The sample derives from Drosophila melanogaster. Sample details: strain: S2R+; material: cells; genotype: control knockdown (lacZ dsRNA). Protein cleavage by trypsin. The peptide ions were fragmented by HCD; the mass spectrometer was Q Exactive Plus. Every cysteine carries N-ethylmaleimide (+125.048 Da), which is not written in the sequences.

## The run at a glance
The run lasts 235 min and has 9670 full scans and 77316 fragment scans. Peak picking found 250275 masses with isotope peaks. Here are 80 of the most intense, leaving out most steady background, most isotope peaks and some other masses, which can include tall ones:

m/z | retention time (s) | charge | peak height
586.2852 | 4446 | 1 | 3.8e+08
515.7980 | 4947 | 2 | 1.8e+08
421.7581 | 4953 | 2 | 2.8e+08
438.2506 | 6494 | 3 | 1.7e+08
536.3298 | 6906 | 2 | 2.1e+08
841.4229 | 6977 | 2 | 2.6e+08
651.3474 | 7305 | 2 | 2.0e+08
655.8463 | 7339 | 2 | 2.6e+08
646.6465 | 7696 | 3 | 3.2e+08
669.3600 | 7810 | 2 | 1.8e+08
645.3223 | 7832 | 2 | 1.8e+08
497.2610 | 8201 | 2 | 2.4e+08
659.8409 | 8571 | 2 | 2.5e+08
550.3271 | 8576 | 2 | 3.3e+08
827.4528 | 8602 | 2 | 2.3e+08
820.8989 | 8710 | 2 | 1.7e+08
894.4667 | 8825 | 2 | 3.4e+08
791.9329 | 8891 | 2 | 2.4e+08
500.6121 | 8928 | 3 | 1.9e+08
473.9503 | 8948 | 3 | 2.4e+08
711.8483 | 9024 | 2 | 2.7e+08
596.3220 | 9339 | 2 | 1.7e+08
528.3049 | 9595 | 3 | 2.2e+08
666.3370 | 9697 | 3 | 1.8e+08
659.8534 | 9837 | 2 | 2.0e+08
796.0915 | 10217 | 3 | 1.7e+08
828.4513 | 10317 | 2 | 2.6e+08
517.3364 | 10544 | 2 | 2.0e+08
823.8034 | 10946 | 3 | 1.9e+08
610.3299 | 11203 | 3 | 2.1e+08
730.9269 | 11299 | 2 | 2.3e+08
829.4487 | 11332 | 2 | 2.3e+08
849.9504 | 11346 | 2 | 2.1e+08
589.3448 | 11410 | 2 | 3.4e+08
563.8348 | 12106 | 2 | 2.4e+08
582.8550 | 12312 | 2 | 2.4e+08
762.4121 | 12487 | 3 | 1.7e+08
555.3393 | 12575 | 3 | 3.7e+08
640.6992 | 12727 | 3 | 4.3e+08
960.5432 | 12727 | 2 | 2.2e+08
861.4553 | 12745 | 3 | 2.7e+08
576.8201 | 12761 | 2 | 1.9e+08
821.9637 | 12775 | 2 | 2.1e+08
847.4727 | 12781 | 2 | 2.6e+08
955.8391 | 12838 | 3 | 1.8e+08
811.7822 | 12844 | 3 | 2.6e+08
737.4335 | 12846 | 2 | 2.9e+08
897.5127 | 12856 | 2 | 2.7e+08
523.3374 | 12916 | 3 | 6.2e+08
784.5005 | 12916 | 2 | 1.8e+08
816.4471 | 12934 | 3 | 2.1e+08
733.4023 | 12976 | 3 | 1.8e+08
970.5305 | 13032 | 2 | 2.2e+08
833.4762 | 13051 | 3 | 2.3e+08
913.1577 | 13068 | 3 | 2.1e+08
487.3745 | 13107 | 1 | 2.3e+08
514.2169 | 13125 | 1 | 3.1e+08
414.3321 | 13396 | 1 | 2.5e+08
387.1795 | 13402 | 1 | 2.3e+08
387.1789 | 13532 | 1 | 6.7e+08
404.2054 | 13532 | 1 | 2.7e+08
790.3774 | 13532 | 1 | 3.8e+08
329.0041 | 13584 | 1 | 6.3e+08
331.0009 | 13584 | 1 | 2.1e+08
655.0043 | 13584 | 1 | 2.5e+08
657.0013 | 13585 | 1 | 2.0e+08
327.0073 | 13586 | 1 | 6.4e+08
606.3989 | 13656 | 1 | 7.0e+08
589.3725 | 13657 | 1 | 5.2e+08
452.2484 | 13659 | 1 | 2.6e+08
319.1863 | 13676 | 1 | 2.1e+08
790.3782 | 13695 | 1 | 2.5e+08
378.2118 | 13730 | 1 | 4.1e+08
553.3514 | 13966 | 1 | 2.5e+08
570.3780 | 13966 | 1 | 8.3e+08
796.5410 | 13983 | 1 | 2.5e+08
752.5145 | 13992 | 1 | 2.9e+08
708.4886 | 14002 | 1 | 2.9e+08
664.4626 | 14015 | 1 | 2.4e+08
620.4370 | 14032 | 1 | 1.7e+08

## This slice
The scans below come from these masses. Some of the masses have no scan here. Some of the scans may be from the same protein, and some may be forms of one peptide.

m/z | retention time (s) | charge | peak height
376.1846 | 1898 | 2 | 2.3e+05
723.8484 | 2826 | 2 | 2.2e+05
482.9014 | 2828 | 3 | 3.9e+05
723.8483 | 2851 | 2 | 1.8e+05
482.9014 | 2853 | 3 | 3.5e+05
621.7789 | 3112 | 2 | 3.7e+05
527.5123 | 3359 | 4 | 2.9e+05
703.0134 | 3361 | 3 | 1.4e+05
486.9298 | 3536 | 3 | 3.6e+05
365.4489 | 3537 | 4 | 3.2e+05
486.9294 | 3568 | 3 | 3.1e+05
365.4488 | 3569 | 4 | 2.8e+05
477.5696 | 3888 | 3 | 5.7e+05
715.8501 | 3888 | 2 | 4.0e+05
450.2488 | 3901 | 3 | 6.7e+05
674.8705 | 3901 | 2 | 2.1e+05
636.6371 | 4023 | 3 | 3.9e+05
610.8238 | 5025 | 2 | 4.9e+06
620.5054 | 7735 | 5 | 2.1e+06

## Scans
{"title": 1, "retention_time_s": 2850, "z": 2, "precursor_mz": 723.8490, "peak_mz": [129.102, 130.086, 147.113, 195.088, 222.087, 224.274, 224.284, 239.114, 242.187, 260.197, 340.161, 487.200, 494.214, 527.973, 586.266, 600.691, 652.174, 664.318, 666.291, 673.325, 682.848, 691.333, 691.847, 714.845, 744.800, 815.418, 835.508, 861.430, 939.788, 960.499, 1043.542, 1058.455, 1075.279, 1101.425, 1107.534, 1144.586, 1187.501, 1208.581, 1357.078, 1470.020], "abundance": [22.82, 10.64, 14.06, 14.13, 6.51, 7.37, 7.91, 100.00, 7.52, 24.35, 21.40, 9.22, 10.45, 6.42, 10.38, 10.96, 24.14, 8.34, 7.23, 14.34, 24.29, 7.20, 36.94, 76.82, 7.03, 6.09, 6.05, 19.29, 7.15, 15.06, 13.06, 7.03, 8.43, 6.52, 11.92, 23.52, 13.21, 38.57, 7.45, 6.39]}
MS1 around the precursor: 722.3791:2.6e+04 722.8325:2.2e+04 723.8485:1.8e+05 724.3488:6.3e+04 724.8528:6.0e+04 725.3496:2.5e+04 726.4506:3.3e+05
Peptide candidates:
#1 THTM[+15.9949]VGNETAELK | 0.99
Protein: Kinesin-like protein Klp61F (Klp61F, P46863)
Annotated peaks: 129.102 y(1)-H2O | 130.086 y(1)-NH3 | 147.113 y(1) | 239.114 b(2) | 242.187 y(2)-H2O | 260.197 y(2) | 340.161 b(3) | 487.200 b(4) | 494.214 b(9)++ | 586.266 b(5) | 664.318 y(12)-H2O++ | 673.325 y(12)++ | 691.847 p-CH4SO++ | 714.845 p-H2O++ | 861.430 y(8) | 960.499 y(9) | 1043.542 y(10)-CH4SO | 1058.455 b(10) | 1107.534 y(10) | 1144.586 y(11)-CH4SO | 1187.501 b(11) | 1208.581 y(11)

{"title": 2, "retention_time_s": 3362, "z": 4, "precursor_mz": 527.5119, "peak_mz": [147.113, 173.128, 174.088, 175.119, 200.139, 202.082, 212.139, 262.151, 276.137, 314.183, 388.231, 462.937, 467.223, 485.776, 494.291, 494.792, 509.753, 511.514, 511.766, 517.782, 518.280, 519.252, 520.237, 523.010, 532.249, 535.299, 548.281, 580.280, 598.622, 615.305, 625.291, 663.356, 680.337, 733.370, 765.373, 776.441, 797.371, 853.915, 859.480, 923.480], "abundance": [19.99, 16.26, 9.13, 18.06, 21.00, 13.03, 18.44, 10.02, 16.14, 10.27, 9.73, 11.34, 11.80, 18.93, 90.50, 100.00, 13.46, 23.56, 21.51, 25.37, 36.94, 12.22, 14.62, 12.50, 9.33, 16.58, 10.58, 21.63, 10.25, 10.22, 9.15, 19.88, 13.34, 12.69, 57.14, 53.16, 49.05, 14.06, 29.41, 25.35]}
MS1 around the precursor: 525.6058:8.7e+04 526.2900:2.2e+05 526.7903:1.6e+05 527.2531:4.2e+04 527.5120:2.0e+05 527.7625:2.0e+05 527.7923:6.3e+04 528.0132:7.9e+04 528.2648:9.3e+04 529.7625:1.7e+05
Peptide candidates:
#1 AKNSISM[+15.9949]SIHLNKM[+15.9949]EESR | 0.99
Protein: a variant or close relative of Kinesin-like protein Klp61F (Klp61F, P46863)
Annotated peaks: 175.119 y(1) | 200.139 b(2) | 262.151 y(2) | 314.183 b(3) | 509.753 y(17)++++ | 511.514 p-CH4SO++++ | 511.766 p-CH4SO++++ iso1 | 520.237 y(4) | 523.010 p-H2O++++ | 548.281 y(9)-CH4SO++ | 580.280 y(9)++ | 598.622 y(15)+++ | 680.337 y(11)++ | 765.373 y(13)-CH4SO++ | 797.371 y(13)++ | 853.915 y(14)++
Probably mixed in: KM[+15.9949]LQFVNR/2 at m/z 526.29, with 276.137 b(2) | 388.231 y(3) | 535.299 y(4) | 663.356 y(5) | 776.441 y(6) | 923.480 y(7)

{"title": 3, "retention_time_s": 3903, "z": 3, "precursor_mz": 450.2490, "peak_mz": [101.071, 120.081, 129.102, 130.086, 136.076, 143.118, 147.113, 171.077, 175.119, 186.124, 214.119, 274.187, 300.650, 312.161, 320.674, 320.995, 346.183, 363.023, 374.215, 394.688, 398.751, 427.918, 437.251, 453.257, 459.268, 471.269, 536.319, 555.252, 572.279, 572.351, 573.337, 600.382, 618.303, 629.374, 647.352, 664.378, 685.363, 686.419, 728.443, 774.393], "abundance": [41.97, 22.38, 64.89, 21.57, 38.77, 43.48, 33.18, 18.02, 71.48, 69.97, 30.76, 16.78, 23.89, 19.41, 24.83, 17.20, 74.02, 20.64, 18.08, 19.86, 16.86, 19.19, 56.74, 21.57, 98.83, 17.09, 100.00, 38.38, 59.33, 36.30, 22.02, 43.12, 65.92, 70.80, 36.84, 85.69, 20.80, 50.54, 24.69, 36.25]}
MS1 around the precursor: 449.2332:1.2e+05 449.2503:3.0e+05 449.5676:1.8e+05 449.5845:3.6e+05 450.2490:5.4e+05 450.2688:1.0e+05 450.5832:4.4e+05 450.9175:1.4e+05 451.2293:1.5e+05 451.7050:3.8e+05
Peptide candidates:
#1 KSNQNIQVYVR | 0.99
Protein: Kinesin-like protein Klp61F (Klp61F, P46863)
Annotated peaks: 101.071 immonium Q | 136.076 immonium Y | 175.119 y(1) | 274.187 y(2) | 437.251 y(3) | 536.319 y(4) | 555.252 b(5)-NH3 | 572.279 b(5) | 647.352 y(5)-NH3 | 664.378 y(5) | 685.363 b(6)

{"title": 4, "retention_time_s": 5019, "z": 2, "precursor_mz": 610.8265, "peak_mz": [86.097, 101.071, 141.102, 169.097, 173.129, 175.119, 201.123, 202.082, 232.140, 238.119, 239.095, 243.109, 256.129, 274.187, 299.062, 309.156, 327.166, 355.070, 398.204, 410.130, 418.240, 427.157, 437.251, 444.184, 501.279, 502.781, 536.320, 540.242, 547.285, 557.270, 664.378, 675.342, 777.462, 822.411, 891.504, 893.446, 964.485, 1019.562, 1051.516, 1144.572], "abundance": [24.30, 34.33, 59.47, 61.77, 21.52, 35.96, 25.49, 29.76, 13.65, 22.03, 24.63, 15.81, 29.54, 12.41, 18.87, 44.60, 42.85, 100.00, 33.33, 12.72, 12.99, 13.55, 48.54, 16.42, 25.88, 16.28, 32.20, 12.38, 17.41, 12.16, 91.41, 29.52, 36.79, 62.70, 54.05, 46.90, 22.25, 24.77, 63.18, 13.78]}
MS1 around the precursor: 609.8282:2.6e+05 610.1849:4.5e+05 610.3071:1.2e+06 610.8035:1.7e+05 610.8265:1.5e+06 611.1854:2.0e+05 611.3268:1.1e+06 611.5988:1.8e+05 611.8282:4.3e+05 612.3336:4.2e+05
Compared with scan 3, this peptide measures about 128.09 Da lighter. Shared peaks include that scan's y(1), y(2), y(3), y(4) and y(5). Moved by the same mass: that scan's b(5) to 444.184 (b(4) here), b(6) to 557.270 (b(5) here).
Peptide candidates:
#1 SNQNIQVYVR | 0.90
Protein: Kinesin-like protein Klp61F (Klp61F, P46863)
Annotated peaks: 86.097 immonium L/I | 101.071 immonium Q | 175.119 y(1) | 202.082 b(2) | 274.187 y(2) | 427.157 b(4)-NH3 | 437.251 y(3) | 444.184 b(4) | 536.320 y(4) | 540.242 b(5)-NH3 | 557.270 b(5) | 664.378 y(5) | 777.462 y(6) | 891.504 y(7) | 1019.562 y(8)

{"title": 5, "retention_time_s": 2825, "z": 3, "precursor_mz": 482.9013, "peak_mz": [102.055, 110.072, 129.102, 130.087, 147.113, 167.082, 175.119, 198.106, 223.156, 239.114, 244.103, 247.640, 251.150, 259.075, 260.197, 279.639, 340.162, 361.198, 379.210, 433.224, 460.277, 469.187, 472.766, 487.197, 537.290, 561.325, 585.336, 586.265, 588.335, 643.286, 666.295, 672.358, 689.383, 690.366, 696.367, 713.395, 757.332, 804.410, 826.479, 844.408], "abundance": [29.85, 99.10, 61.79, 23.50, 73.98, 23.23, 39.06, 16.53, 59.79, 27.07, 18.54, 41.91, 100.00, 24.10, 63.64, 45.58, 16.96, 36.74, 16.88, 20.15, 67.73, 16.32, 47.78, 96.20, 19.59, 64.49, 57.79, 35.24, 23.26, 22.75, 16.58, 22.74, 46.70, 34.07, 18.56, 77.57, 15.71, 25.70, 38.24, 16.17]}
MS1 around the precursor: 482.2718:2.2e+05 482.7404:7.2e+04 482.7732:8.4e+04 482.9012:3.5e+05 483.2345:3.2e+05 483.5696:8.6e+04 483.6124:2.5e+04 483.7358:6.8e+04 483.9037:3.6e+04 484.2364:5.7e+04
Same neutral mass as scan 1, at another charge and at about the same time. Shared peaks include that scan's b(2), b(3), b(4), b(5), y(1) and y(2).
Peptide candidates:
#1 THTM[+15.9949]VGNETAELK | 0.99
Protein: Kinesin-like protein Klp61F (Klp61F, P46863)
Annotated peaks: 102.055 immonium E | 110.072 immonium H | 129.102 y(1)-H2O | 130.087 y(1)-NH3 | 147.113 y(1) | 239.114 b(2) | 244.103 b(4)++ | 260.197 y(2) | 340.162 b(3) | 460.277 y(4) | 469.187 b(4)-H2O | 487.197 b(4) | 561.325 y(5) | 586.265 b(5) | 643.286 b(6) | 672.358 y(6)-H2O | 690.366 y(6) | 757.332 b(7) | 804.410 y(7) | 844.408 y(8)-NH3

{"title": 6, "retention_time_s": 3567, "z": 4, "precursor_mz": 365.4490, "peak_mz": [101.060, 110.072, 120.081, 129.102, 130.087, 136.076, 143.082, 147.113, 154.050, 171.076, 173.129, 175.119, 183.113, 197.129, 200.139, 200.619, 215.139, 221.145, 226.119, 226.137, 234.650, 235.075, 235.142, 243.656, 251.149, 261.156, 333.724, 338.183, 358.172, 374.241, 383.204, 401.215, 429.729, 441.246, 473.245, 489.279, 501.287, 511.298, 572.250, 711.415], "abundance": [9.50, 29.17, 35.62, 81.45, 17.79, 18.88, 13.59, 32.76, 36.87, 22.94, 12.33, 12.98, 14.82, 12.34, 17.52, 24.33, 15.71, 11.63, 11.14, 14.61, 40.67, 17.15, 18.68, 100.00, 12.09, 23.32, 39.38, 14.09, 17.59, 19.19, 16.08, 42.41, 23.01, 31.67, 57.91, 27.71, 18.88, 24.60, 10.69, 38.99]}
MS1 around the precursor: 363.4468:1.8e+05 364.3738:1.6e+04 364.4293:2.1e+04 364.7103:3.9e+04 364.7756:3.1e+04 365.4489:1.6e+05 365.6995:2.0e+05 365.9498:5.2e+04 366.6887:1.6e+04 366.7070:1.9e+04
Peptide candidates:
#1 AKNSISM[+15.9949]SIHLNK | 0.99
Protein: a variant or close relative of Kinesin-like protein Klp61F (Klp61F, P46863)
Annotated peaks: 110.072 immonium H | 129.102 y(1)-H2O | 130.087 y(1)-NH3 | 147.113 y(1) | 183.113 b(2)-NH3 | 200.139 b(2) | 261.156 y(2) | 338.183 internal SIH | 374.241 y(3) | 383.204 b(4)-H2O | 401.215 b(4) | 429.729 y(7)++ | 441.246 y(8)-CH4SO++ | 473.245 y(8)++ | 511.298 y(4) | 711.415 y(6)

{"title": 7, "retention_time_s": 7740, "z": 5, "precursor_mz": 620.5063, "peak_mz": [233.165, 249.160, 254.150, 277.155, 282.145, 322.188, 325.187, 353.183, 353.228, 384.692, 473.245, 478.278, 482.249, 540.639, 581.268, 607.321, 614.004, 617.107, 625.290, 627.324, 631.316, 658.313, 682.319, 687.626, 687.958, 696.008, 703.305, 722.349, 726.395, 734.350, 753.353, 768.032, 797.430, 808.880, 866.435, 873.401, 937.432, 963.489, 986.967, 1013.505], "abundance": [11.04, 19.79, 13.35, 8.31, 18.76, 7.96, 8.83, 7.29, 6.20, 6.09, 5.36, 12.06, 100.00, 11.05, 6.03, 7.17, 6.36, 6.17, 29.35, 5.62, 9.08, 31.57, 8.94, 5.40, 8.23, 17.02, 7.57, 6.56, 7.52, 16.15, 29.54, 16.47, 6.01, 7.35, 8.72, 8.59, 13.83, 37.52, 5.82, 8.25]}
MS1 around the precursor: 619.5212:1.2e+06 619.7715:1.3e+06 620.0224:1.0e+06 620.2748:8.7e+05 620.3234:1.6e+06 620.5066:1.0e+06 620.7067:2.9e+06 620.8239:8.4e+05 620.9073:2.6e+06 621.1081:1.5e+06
Peptide candidates:
#1 FIGHATVATDLVQESNRQFSEHAEQQR | 0.90
Protein: a variant or close relative of Kinesin-like protein Klp61F (Klp61F, P46863)
Annotated peaks: 233.165 a(2) | 384.692 y(6)++ | 617.107 p-NH3^5 | 625.290 y(15)+++ | 627.324 b(6) | 631.316 y(5) | 658.313 y(16)+++ | 696.008 y(17)+++ | 726.395 b(7) | 734.350 y(18)+++ | 768.032 y(19)+++ | 797.430 b(8) | 808.880 y(13)++ | 873.401 y(14)++ | 937.432 y(15)++ | 986.967 y(16)++ | 1013.505 b(10)
Probably mixed in: LYPLATGDFSR/2 at m/z 620.32, with 277.155 b(2) | 581.268 y(5) | 682.319 y(6) | 753.353 y(7) | 866.435 y(8) | 963.489 y(9)

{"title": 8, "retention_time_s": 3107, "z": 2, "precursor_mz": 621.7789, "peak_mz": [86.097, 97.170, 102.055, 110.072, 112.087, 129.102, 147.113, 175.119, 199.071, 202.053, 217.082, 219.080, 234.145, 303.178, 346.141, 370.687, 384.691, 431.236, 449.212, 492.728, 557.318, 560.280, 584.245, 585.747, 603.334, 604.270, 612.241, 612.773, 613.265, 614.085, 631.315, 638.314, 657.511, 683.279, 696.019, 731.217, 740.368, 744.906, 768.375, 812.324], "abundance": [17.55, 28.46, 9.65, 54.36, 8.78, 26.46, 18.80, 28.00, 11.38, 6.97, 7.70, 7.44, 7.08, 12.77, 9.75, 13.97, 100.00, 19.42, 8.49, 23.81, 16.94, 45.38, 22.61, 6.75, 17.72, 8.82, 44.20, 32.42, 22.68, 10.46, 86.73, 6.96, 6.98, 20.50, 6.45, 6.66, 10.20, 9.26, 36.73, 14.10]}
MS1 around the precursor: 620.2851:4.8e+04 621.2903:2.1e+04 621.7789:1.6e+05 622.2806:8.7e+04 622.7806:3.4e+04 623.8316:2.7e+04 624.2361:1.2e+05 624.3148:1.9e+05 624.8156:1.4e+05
Peptide candidates:
#1 [-17.0265]-QFSEHAEQQR | 0.99
Protein: a variant or close relative of Kinesin-like protein Klp61F (Klp61F, P46863)
Annotated peaks: 102.055 immonium E | 110.072 immonium H | 112.087 immonium R-NH3 | 175.119 y(1) | 199.071 internal SE-H2O | 217.082 internal SE | 303.178 y(2) | 346.141 b(3) | 384.691 y(6)++ | 431.236 y(3) | 449.212 y(7)++ | 492.728 y(8)++ | 560.280 y(4) | 584.245 a(5) | 612.241 b(5) | 612.773 p-H2O++ | 613.265 p-NH3++ | 631.315 y(5) | 683.279 b(6) | 768.375 y(6) | 812.324 b(7)

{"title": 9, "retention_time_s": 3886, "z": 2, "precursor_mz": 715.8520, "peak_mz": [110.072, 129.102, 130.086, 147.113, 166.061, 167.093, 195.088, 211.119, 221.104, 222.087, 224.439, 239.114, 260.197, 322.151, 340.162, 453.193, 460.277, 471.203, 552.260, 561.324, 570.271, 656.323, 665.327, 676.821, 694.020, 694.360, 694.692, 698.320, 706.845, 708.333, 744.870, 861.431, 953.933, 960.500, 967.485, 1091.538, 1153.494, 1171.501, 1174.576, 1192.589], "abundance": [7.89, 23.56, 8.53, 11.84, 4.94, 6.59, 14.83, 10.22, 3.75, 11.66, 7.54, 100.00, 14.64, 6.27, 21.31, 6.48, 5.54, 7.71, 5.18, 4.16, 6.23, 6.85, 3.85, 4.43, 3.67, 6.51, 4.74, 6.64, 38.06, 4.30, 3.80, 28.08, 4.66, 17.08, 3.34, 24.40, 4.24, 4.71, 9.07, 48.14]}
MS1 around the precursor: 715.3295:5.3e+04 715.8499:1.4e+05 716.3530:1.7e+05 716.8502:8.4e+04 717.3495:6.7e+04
Relative to scan 5, this peptide measures about 15.99 Da lighter. Recurring here: that scan's b(2), b(3), y(1), y(2), y(4) and y(5). Moved by the same mass: that scan's b(4) to 471.203, b(5) to 570.271.
Peptide candidates:
#1 THTMVGNETAELK | 0.99
Protein: Kinesin-like protein Klp61F (Klp61F, P46863)
Annotated peaks: 110.072 immonium H | 129.102 y(1)-H2O | 130.086 y(1)-NH3 | 147.113 y(1) | 211.119 a(2) | 221.104 b(2)-H2O | 239.114 b(2) | 260.197 y(2) | 322.151 b(3)-H2O | 340.162 b(3) | 453.193 b(4)-H2O | 460.277 y(4) | 471.203 b(4) | 552.260 b(5)-H2O | 561.324 y(5) | 570.271 b(5) | 656.323 y(12)-H2O++ | 665.327 y(12)++ | 706.845 p-H2O++ | 861.431 y(8) | 960.500 y(9) | 1091.538 y(10) | 1153.494 b(11)-H2O | 1171.501 b(11) | 1174.576 y(11)-H2O | 1192.589 y(11)

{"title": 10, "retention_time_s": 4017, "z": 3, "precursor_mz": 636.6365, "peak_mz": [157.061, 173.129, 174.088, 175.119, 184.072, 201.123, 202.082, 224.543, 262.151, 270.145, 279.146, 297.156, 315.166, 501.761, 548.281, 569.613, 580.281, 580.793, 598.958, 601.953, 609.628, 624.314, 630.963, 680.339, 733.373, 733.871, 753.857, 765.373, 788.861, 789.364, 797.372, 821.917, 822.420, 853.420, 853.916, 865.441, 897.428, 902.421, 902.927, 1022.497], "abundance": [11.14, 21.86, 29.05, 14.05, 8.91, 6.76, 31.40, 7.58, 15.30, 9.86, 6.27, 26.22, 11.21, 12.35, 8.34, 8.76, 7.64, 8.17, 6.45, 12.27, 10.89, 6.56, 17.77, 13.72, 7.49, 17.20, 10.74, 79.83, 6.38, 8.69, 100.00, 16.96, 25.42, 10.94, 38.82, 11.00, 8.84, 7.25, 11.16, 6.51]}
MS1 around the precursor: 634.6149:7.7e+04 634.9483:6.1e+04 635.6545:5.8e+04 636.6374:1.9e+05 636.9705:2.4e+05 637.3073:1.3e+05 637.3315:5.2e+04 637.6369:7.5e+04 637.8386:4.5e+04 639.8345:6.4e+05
Compared with scan 2, the neutral mass is about 199.13 Da lighter. Recurring here: that scan's y(1), y(2), y(9)++, y(11)++, y(13)++ and y(14)++.
Peptide candidates:
#1 NSISM[+15.9949]SIHLNKM[+15.9949]EESR | 0.99
Protein: a variant or close relative of Kinesin-like protein Klp61F (Klp61F, P46863)
Annotated peaks: 173.129 internal SI-CO | 174.088 a(2) | 175.119 y(1) | 184.072 b(2)-H2O | 201.123 internal SI | 202.082 b(2) | 262.151 y(2) | 297.156 b(3)-H2O | 315.166 b(3) | 548.281 y(9)-CH4SO++ | 569.613 y(14)+++ | 580.281 y(9)++ | 630.963 p-NH3+++ | 680.339 y(11)++ | 753.857 y(12)++ | 765.373 y(13)-CH4SO++ | 788.861 y(13)-NH3++ | 789.364 y(13)-NH3++ iso1 | 797.372 y(13)++ | 821.917 y(14)-CH4SO++ | 822.420 y(14)-CH4SO++ iso1 | 853.916 y(14)++ | 897.428 y(15)++ | 1022.497 y(8)

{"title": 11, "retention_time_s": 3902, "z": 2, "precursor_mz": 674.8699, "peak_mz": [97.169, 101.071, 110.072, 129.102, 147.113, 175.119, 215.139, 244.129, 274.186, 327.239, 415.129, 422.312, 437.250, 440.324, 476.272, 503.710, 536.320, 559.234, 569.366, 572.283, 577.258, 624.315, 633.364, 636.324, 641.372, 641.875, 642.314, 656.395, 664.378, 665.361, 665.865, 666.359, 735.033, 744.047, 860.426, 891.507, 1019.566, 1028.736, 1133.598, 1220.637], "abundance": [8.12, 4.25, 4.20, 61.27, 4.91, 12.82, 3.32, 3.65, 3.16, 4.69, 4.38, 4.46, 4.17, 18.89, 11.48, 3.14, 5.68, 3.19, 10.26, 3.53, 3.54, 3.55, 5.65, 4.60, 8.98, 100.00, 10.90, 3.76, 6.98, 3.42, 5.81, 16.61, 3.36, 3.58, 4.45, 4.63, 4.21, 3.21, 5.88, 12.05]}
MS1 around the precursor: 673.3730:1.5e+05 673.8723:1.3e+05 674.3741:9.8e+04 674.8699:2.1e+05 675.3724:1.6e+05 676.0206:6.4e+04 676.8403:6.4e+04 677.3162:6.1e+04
The same neutral mass as scan 3, at another charge and at about the same time. Recurring here: scan 3's b(5), y(1), y(2), y(3), y(4) and y(5).
Peptide candidates:
#1 KSNQNIQVYVR | 0.99
Protein: Kinesin-like protein Klp61F (Klp61F, P46863)
Annotated peaks: 101.071 immonium Q | 175.119 y(1) | 274.186 y(2) | 437.250 y(3) | 536.320 y(4) | 572.283 b(5) | 664.378 y(5) | 665.865 p-H2O++ | 666.359 p-NH3++ | 891.507 y(7) | 1019.566 y(8) | 1133.598 y(9) | 1220.637 y(10)

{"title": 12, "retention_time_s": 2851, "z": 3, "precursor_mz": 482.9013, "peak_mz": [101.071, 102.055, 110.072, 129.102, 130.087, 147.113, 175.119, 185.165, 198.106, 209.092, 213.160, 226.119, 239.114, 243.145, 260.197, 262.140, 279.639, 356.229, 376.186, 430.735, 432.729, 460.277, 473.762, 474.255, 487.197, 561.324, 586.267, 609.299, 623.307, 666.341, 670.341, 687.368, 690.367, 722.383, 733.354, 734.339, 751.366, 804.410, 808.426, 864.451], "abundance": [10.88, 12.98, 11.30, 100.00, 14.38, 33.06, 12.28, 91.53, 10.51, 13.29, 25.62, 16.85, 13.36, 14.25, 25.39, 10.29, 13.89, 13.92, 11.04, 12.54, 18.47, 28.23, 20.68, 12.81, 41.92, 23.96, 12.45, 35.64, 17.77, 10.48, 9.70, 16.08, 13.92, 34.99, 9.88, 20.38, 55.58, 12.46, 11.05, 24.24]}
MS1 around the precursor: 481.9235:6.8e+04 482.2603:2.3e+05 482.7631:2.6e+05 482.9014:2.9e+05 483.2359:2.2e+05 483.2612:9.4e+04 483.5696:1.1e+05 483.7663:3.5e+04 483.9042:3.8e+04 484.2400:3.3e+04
The same precursor as scan 5 and at about the same time. Recurring here: scan 5's b(4), b(5), y(1), y(2), y(4), y(5), y(6) and y(7).
Peptide candidates:
#1 THTM[+15.9949]VGNETAELK | 0.99
Protein: Kinesin-like protein Klp61F (Klp61F, P46863)
Annotated peaks: 102.055 immonium E | 110.072 immonium H | 129.102 y(1)-H2O | 130.087 y(1)-NH3 | 147.113 y(1) | 239.114 b(2) | 260.197 y(2) | 460.277 y(4) | 487.197 b(4) | 561.324 y(5) | 586.267 b(5) | 690.367 y(6) | 804.410 y(7)

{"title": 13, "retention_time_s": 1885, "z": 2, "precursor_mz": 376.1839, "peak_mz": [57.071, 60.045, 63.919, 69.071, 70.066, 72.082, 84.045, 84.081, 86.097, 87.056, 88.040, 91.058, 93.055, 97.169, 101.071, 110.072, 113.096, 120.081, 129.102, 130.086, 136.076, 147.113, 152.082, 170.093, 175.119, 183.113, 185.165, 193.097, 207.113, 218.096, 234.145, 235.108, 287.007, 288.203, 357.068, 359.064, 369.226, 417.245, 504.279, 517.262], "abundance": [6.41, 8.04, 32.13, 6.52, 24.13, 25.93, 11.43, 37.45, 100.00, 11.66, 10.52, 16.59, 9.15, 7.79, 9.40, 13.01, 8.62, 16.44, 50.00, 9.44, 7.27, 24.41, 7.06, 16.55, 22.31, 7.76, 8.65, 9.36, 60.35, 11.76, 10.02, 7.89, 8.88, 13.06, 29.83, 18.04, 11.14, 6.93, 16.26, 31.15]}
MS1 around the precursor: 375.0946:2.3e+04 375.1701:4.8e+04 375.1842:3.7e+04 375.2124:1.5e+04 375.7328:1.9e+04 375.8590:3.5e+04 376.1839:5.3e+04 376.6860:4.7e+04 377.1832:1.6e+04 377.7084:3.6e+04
Peptide candidates:
#1 SFGPESK | 0.50
Protein: Kinesin-like protein Klp61F (Klp61F, P46863), if the peptide is right
Annotated peaks: 60.045 a(1) | 70.066 immonium P | 84.045 immonium E-H2O | 84.081 immonium K-NH3 | 120.081 immonium F | 129.102 y(1)-H2O | 130.086 y(1)-NH3 | 147.113 y(1) | 207.113 a(2) | 234.145 y(2) | 235.108 b(2) | 517.262 y(5)

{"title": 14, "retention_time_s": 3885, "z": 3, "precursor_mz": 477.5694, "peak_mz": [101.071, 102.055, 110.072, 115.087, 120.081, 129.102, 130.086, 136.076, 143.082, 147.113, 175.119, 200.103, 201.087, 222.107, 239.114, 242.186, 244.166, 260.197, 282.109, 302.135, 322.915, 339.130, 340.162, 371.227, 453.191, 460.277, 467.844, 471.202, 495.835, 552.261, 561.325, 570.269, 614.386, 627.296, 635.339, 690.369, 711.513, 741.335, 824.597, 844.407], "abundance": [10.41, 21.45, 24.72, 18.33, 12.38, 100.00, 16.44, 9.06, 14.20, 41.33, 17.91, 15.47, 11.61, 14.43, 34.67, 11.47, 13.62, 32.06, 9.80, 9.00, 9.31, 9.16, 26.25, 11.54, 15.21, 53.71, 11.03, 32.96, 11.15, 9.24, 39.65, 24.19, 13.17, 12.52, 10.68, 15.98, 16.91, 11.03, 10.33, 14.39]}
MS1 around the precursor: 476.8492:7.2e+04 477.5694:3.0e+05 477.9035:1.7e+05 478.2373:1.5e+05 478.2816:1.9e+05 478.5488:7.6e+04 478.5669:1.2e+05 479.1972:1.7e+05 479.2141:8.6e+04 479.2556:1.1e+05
The same neutral mass as scan 9, at another charge and at about the same time. Shared peaks include scan 9's b(2), b(3), b(4), b(5), y(1), y(2), y(4) and y(5).
Peptide candidates:
#1 THTMVGNETAELK | 0.99
Protein: Kinesin-like protein Klp61F (Klp61F, P46863)
Annotated peaks: 102.055 immonium E | 110.072 immonium H | 129.102 y(1)-H2O | 130.086 y(1)-NH3 | 147.113 y(1) | 201.087 internal AE | 239.114 b(2) | 242.186 y(2)-H2O | 260.197 y(2) | 302.135 internal ETA | 340.162 b(3) | 371.227 y(3)-H2O | 453.191 b(4)-H2O | 460.277 y(4) | 471.202 b(4) | 552.261 b(5)-H2O | 561.325 y(5) | 570.269 b(5) | 627.296 b(6) | 690.369 y(6) | 741.335 b(7) | 844.407 y(8)-NH3

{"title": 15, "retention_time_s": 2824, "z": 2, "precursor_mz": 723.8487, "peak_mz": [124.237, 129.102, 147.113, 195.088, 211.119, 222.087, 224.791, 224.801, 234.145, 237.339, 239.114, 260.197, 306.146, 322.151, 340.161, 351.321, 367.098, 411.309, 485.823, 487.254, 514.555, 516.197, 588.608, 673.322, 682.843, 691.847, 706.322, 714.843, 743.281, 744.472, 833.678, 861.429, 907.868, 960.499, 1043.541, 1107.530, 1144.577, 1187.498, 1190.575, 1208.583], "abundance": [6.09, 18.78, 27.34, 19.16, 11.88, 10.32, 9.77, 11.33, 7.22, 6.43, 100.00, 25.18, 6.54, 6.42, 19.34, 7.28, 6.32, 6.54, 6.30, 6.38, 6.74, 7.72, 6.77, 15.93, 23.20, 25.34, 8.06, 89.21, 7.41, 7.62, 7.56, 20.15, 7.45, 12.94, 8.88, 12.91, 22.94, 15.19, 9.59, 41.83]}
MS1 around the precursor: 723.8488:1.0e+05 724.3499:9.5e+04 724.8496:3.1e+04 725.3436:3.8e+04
Same precursor as scan 1 and at about the same time. The peaks in common include that scan's b(11), y(1), y(2), y(8), y(9), y(10), y(11) and y(12)++.
Peptide candidates:
#1 THTM[+15.9949]VGNETAELK | 0.99
Protein: Kinesin-like protein Klp61F (Klp61F, P46863)
Annotated peaks: 129.102 y(1)-H2O | 147.113 y(1) | 211.119 a(2) | 239.114 b(2) | 260.197 y(2) | 322.151 b(6)++ | 340.161 b(3) | 673.322 y(12)++ | 691.847 p-CH4SO++ | 714.843 p-H2O++ | 861.429 y(8) | 960.499 y(9) | 1043.541 y(10)-CH4SO | 1107.530 y(10) | 1144.577 y(11)-CH4SO | 1187.498 b(11) | 1190.575 y(11)-H2O | 1208.583 y(11)

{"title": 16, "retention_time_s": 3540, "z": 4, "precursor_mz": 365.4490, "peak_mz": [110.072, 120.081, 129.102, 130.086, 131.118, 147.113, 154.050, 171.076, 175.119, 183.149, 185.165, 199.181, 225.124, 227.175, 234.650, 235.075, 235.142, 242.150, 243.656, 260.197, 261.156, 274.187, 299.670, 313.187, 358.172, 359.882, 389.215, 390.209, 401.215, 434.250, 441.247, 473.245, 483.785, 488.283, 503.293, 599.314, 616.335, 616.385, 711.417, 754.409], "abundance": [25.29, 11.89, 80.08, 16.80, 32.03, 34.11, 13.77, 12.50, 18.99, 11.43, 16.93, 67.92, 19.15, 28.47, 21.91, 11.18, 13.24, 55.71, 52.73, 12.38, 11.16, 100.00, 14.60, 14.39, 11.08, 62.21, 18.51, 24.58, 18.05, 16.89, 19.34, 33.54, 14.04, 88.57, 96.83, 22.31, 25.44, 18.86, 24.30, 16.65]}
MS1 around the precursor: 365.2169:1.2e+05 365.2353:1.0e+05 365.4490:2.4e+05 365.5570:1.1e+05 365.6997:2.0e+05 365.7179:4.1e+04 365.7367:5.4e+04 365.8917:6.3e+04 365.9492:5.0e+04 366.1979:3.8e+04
The same precursor as scan 6 and at about the same time. The peaks in common include scan 6's b(4), y(1), y(2), y(6) and y(8)++.
Peptide candidates:
#1 AKNSISM[+15.9949]SIHLNK | 0.90
Protein: a variant or close relative of Kinesin-like protein Klp61F (Klp61F, P46863)
Annotated peaks: 110.072 immonium H | 129.102 y(1)-H2O | 130.086 y(1)-NH3 | 147.113 y(1) | 261.156 y(2) | 401.215 b(4) | 441.247 y(8)-CH4SO++ | 473.245 y(8)++ | 711.417 y(6)

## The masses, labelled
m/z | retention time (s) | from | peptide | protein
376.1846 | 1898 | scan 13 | SFGPESK (uncertain) | Klp61F, if the peptide is right
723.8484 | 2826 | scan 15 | THTM[+15.9949]VGNETAELK | Klp61F
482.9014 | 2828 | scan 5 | THTM[+15.9949]VGNETAELK | Klp61F
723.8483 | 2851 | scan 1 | THTM[+15.9949]VGNETAELK | Klp61F
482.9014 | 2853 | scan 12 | THTM[+15.9949]VGNETAELK | Klp61F
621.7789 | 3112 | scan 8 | [-17.0265]-QFSEHAEQQR | a variant or close relative of Klp61F
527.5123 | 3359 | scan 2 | AKNSISM[+15.9949]SIHLNKM[+15.9949]EESR | a variant or close relative of Klp61F
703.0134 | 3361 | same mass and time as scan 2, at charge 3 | AKNSISM[+15.9949]SIHLNKM[+15.9949]EESR | a variant or close relative of Klp61F
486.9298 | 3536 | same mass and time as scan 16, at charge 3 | AKNSISM[+15.9949]SIHLNK | a variant or close relative of Klp61F
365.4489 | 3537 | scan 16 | AKNSISM[+15.9949]SIHLNK | a variant or close relative of Klp61F
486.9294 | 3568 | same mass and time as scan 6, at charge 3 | AKNSISM[+15.9949]SIHLNK | a variant or close relative of Klp61F
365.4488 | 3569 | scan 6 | AKNSISM[+15.9949]SIHLNK | a variant or close relative of Klp61F
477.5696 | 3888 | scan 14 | THTMVGNETAELK | Klp61F
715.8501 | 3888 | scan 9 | THTMVGNETAELK | Klp61F
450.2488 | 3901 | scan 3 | KSNQNIQVYVR | Klp61F
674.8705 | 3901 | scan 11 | KSNQNIQVYVR | Klp61F
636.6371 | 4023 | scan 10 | NSISM[+15.9949]SIHLNKM[+15.9949]EESR | a variant or close relative of Klp61F
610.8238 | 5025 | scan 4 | SNQNIQVYVR | Klp61F
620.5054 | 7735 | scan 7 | FIGHATVATDLVQESNRQFSEHAEQQR | a variant or close relative of Klp61F

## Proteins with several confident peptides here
- Scans 1, 2, 3, 4, 5, 6, 7, 8, 9, 10, 11, 12, 14, 15 and 16: 8 peptides of Kinesin-like protein Klp61F (Klp61F, P46863) or of its close relatives. Scan 13 may belong here too.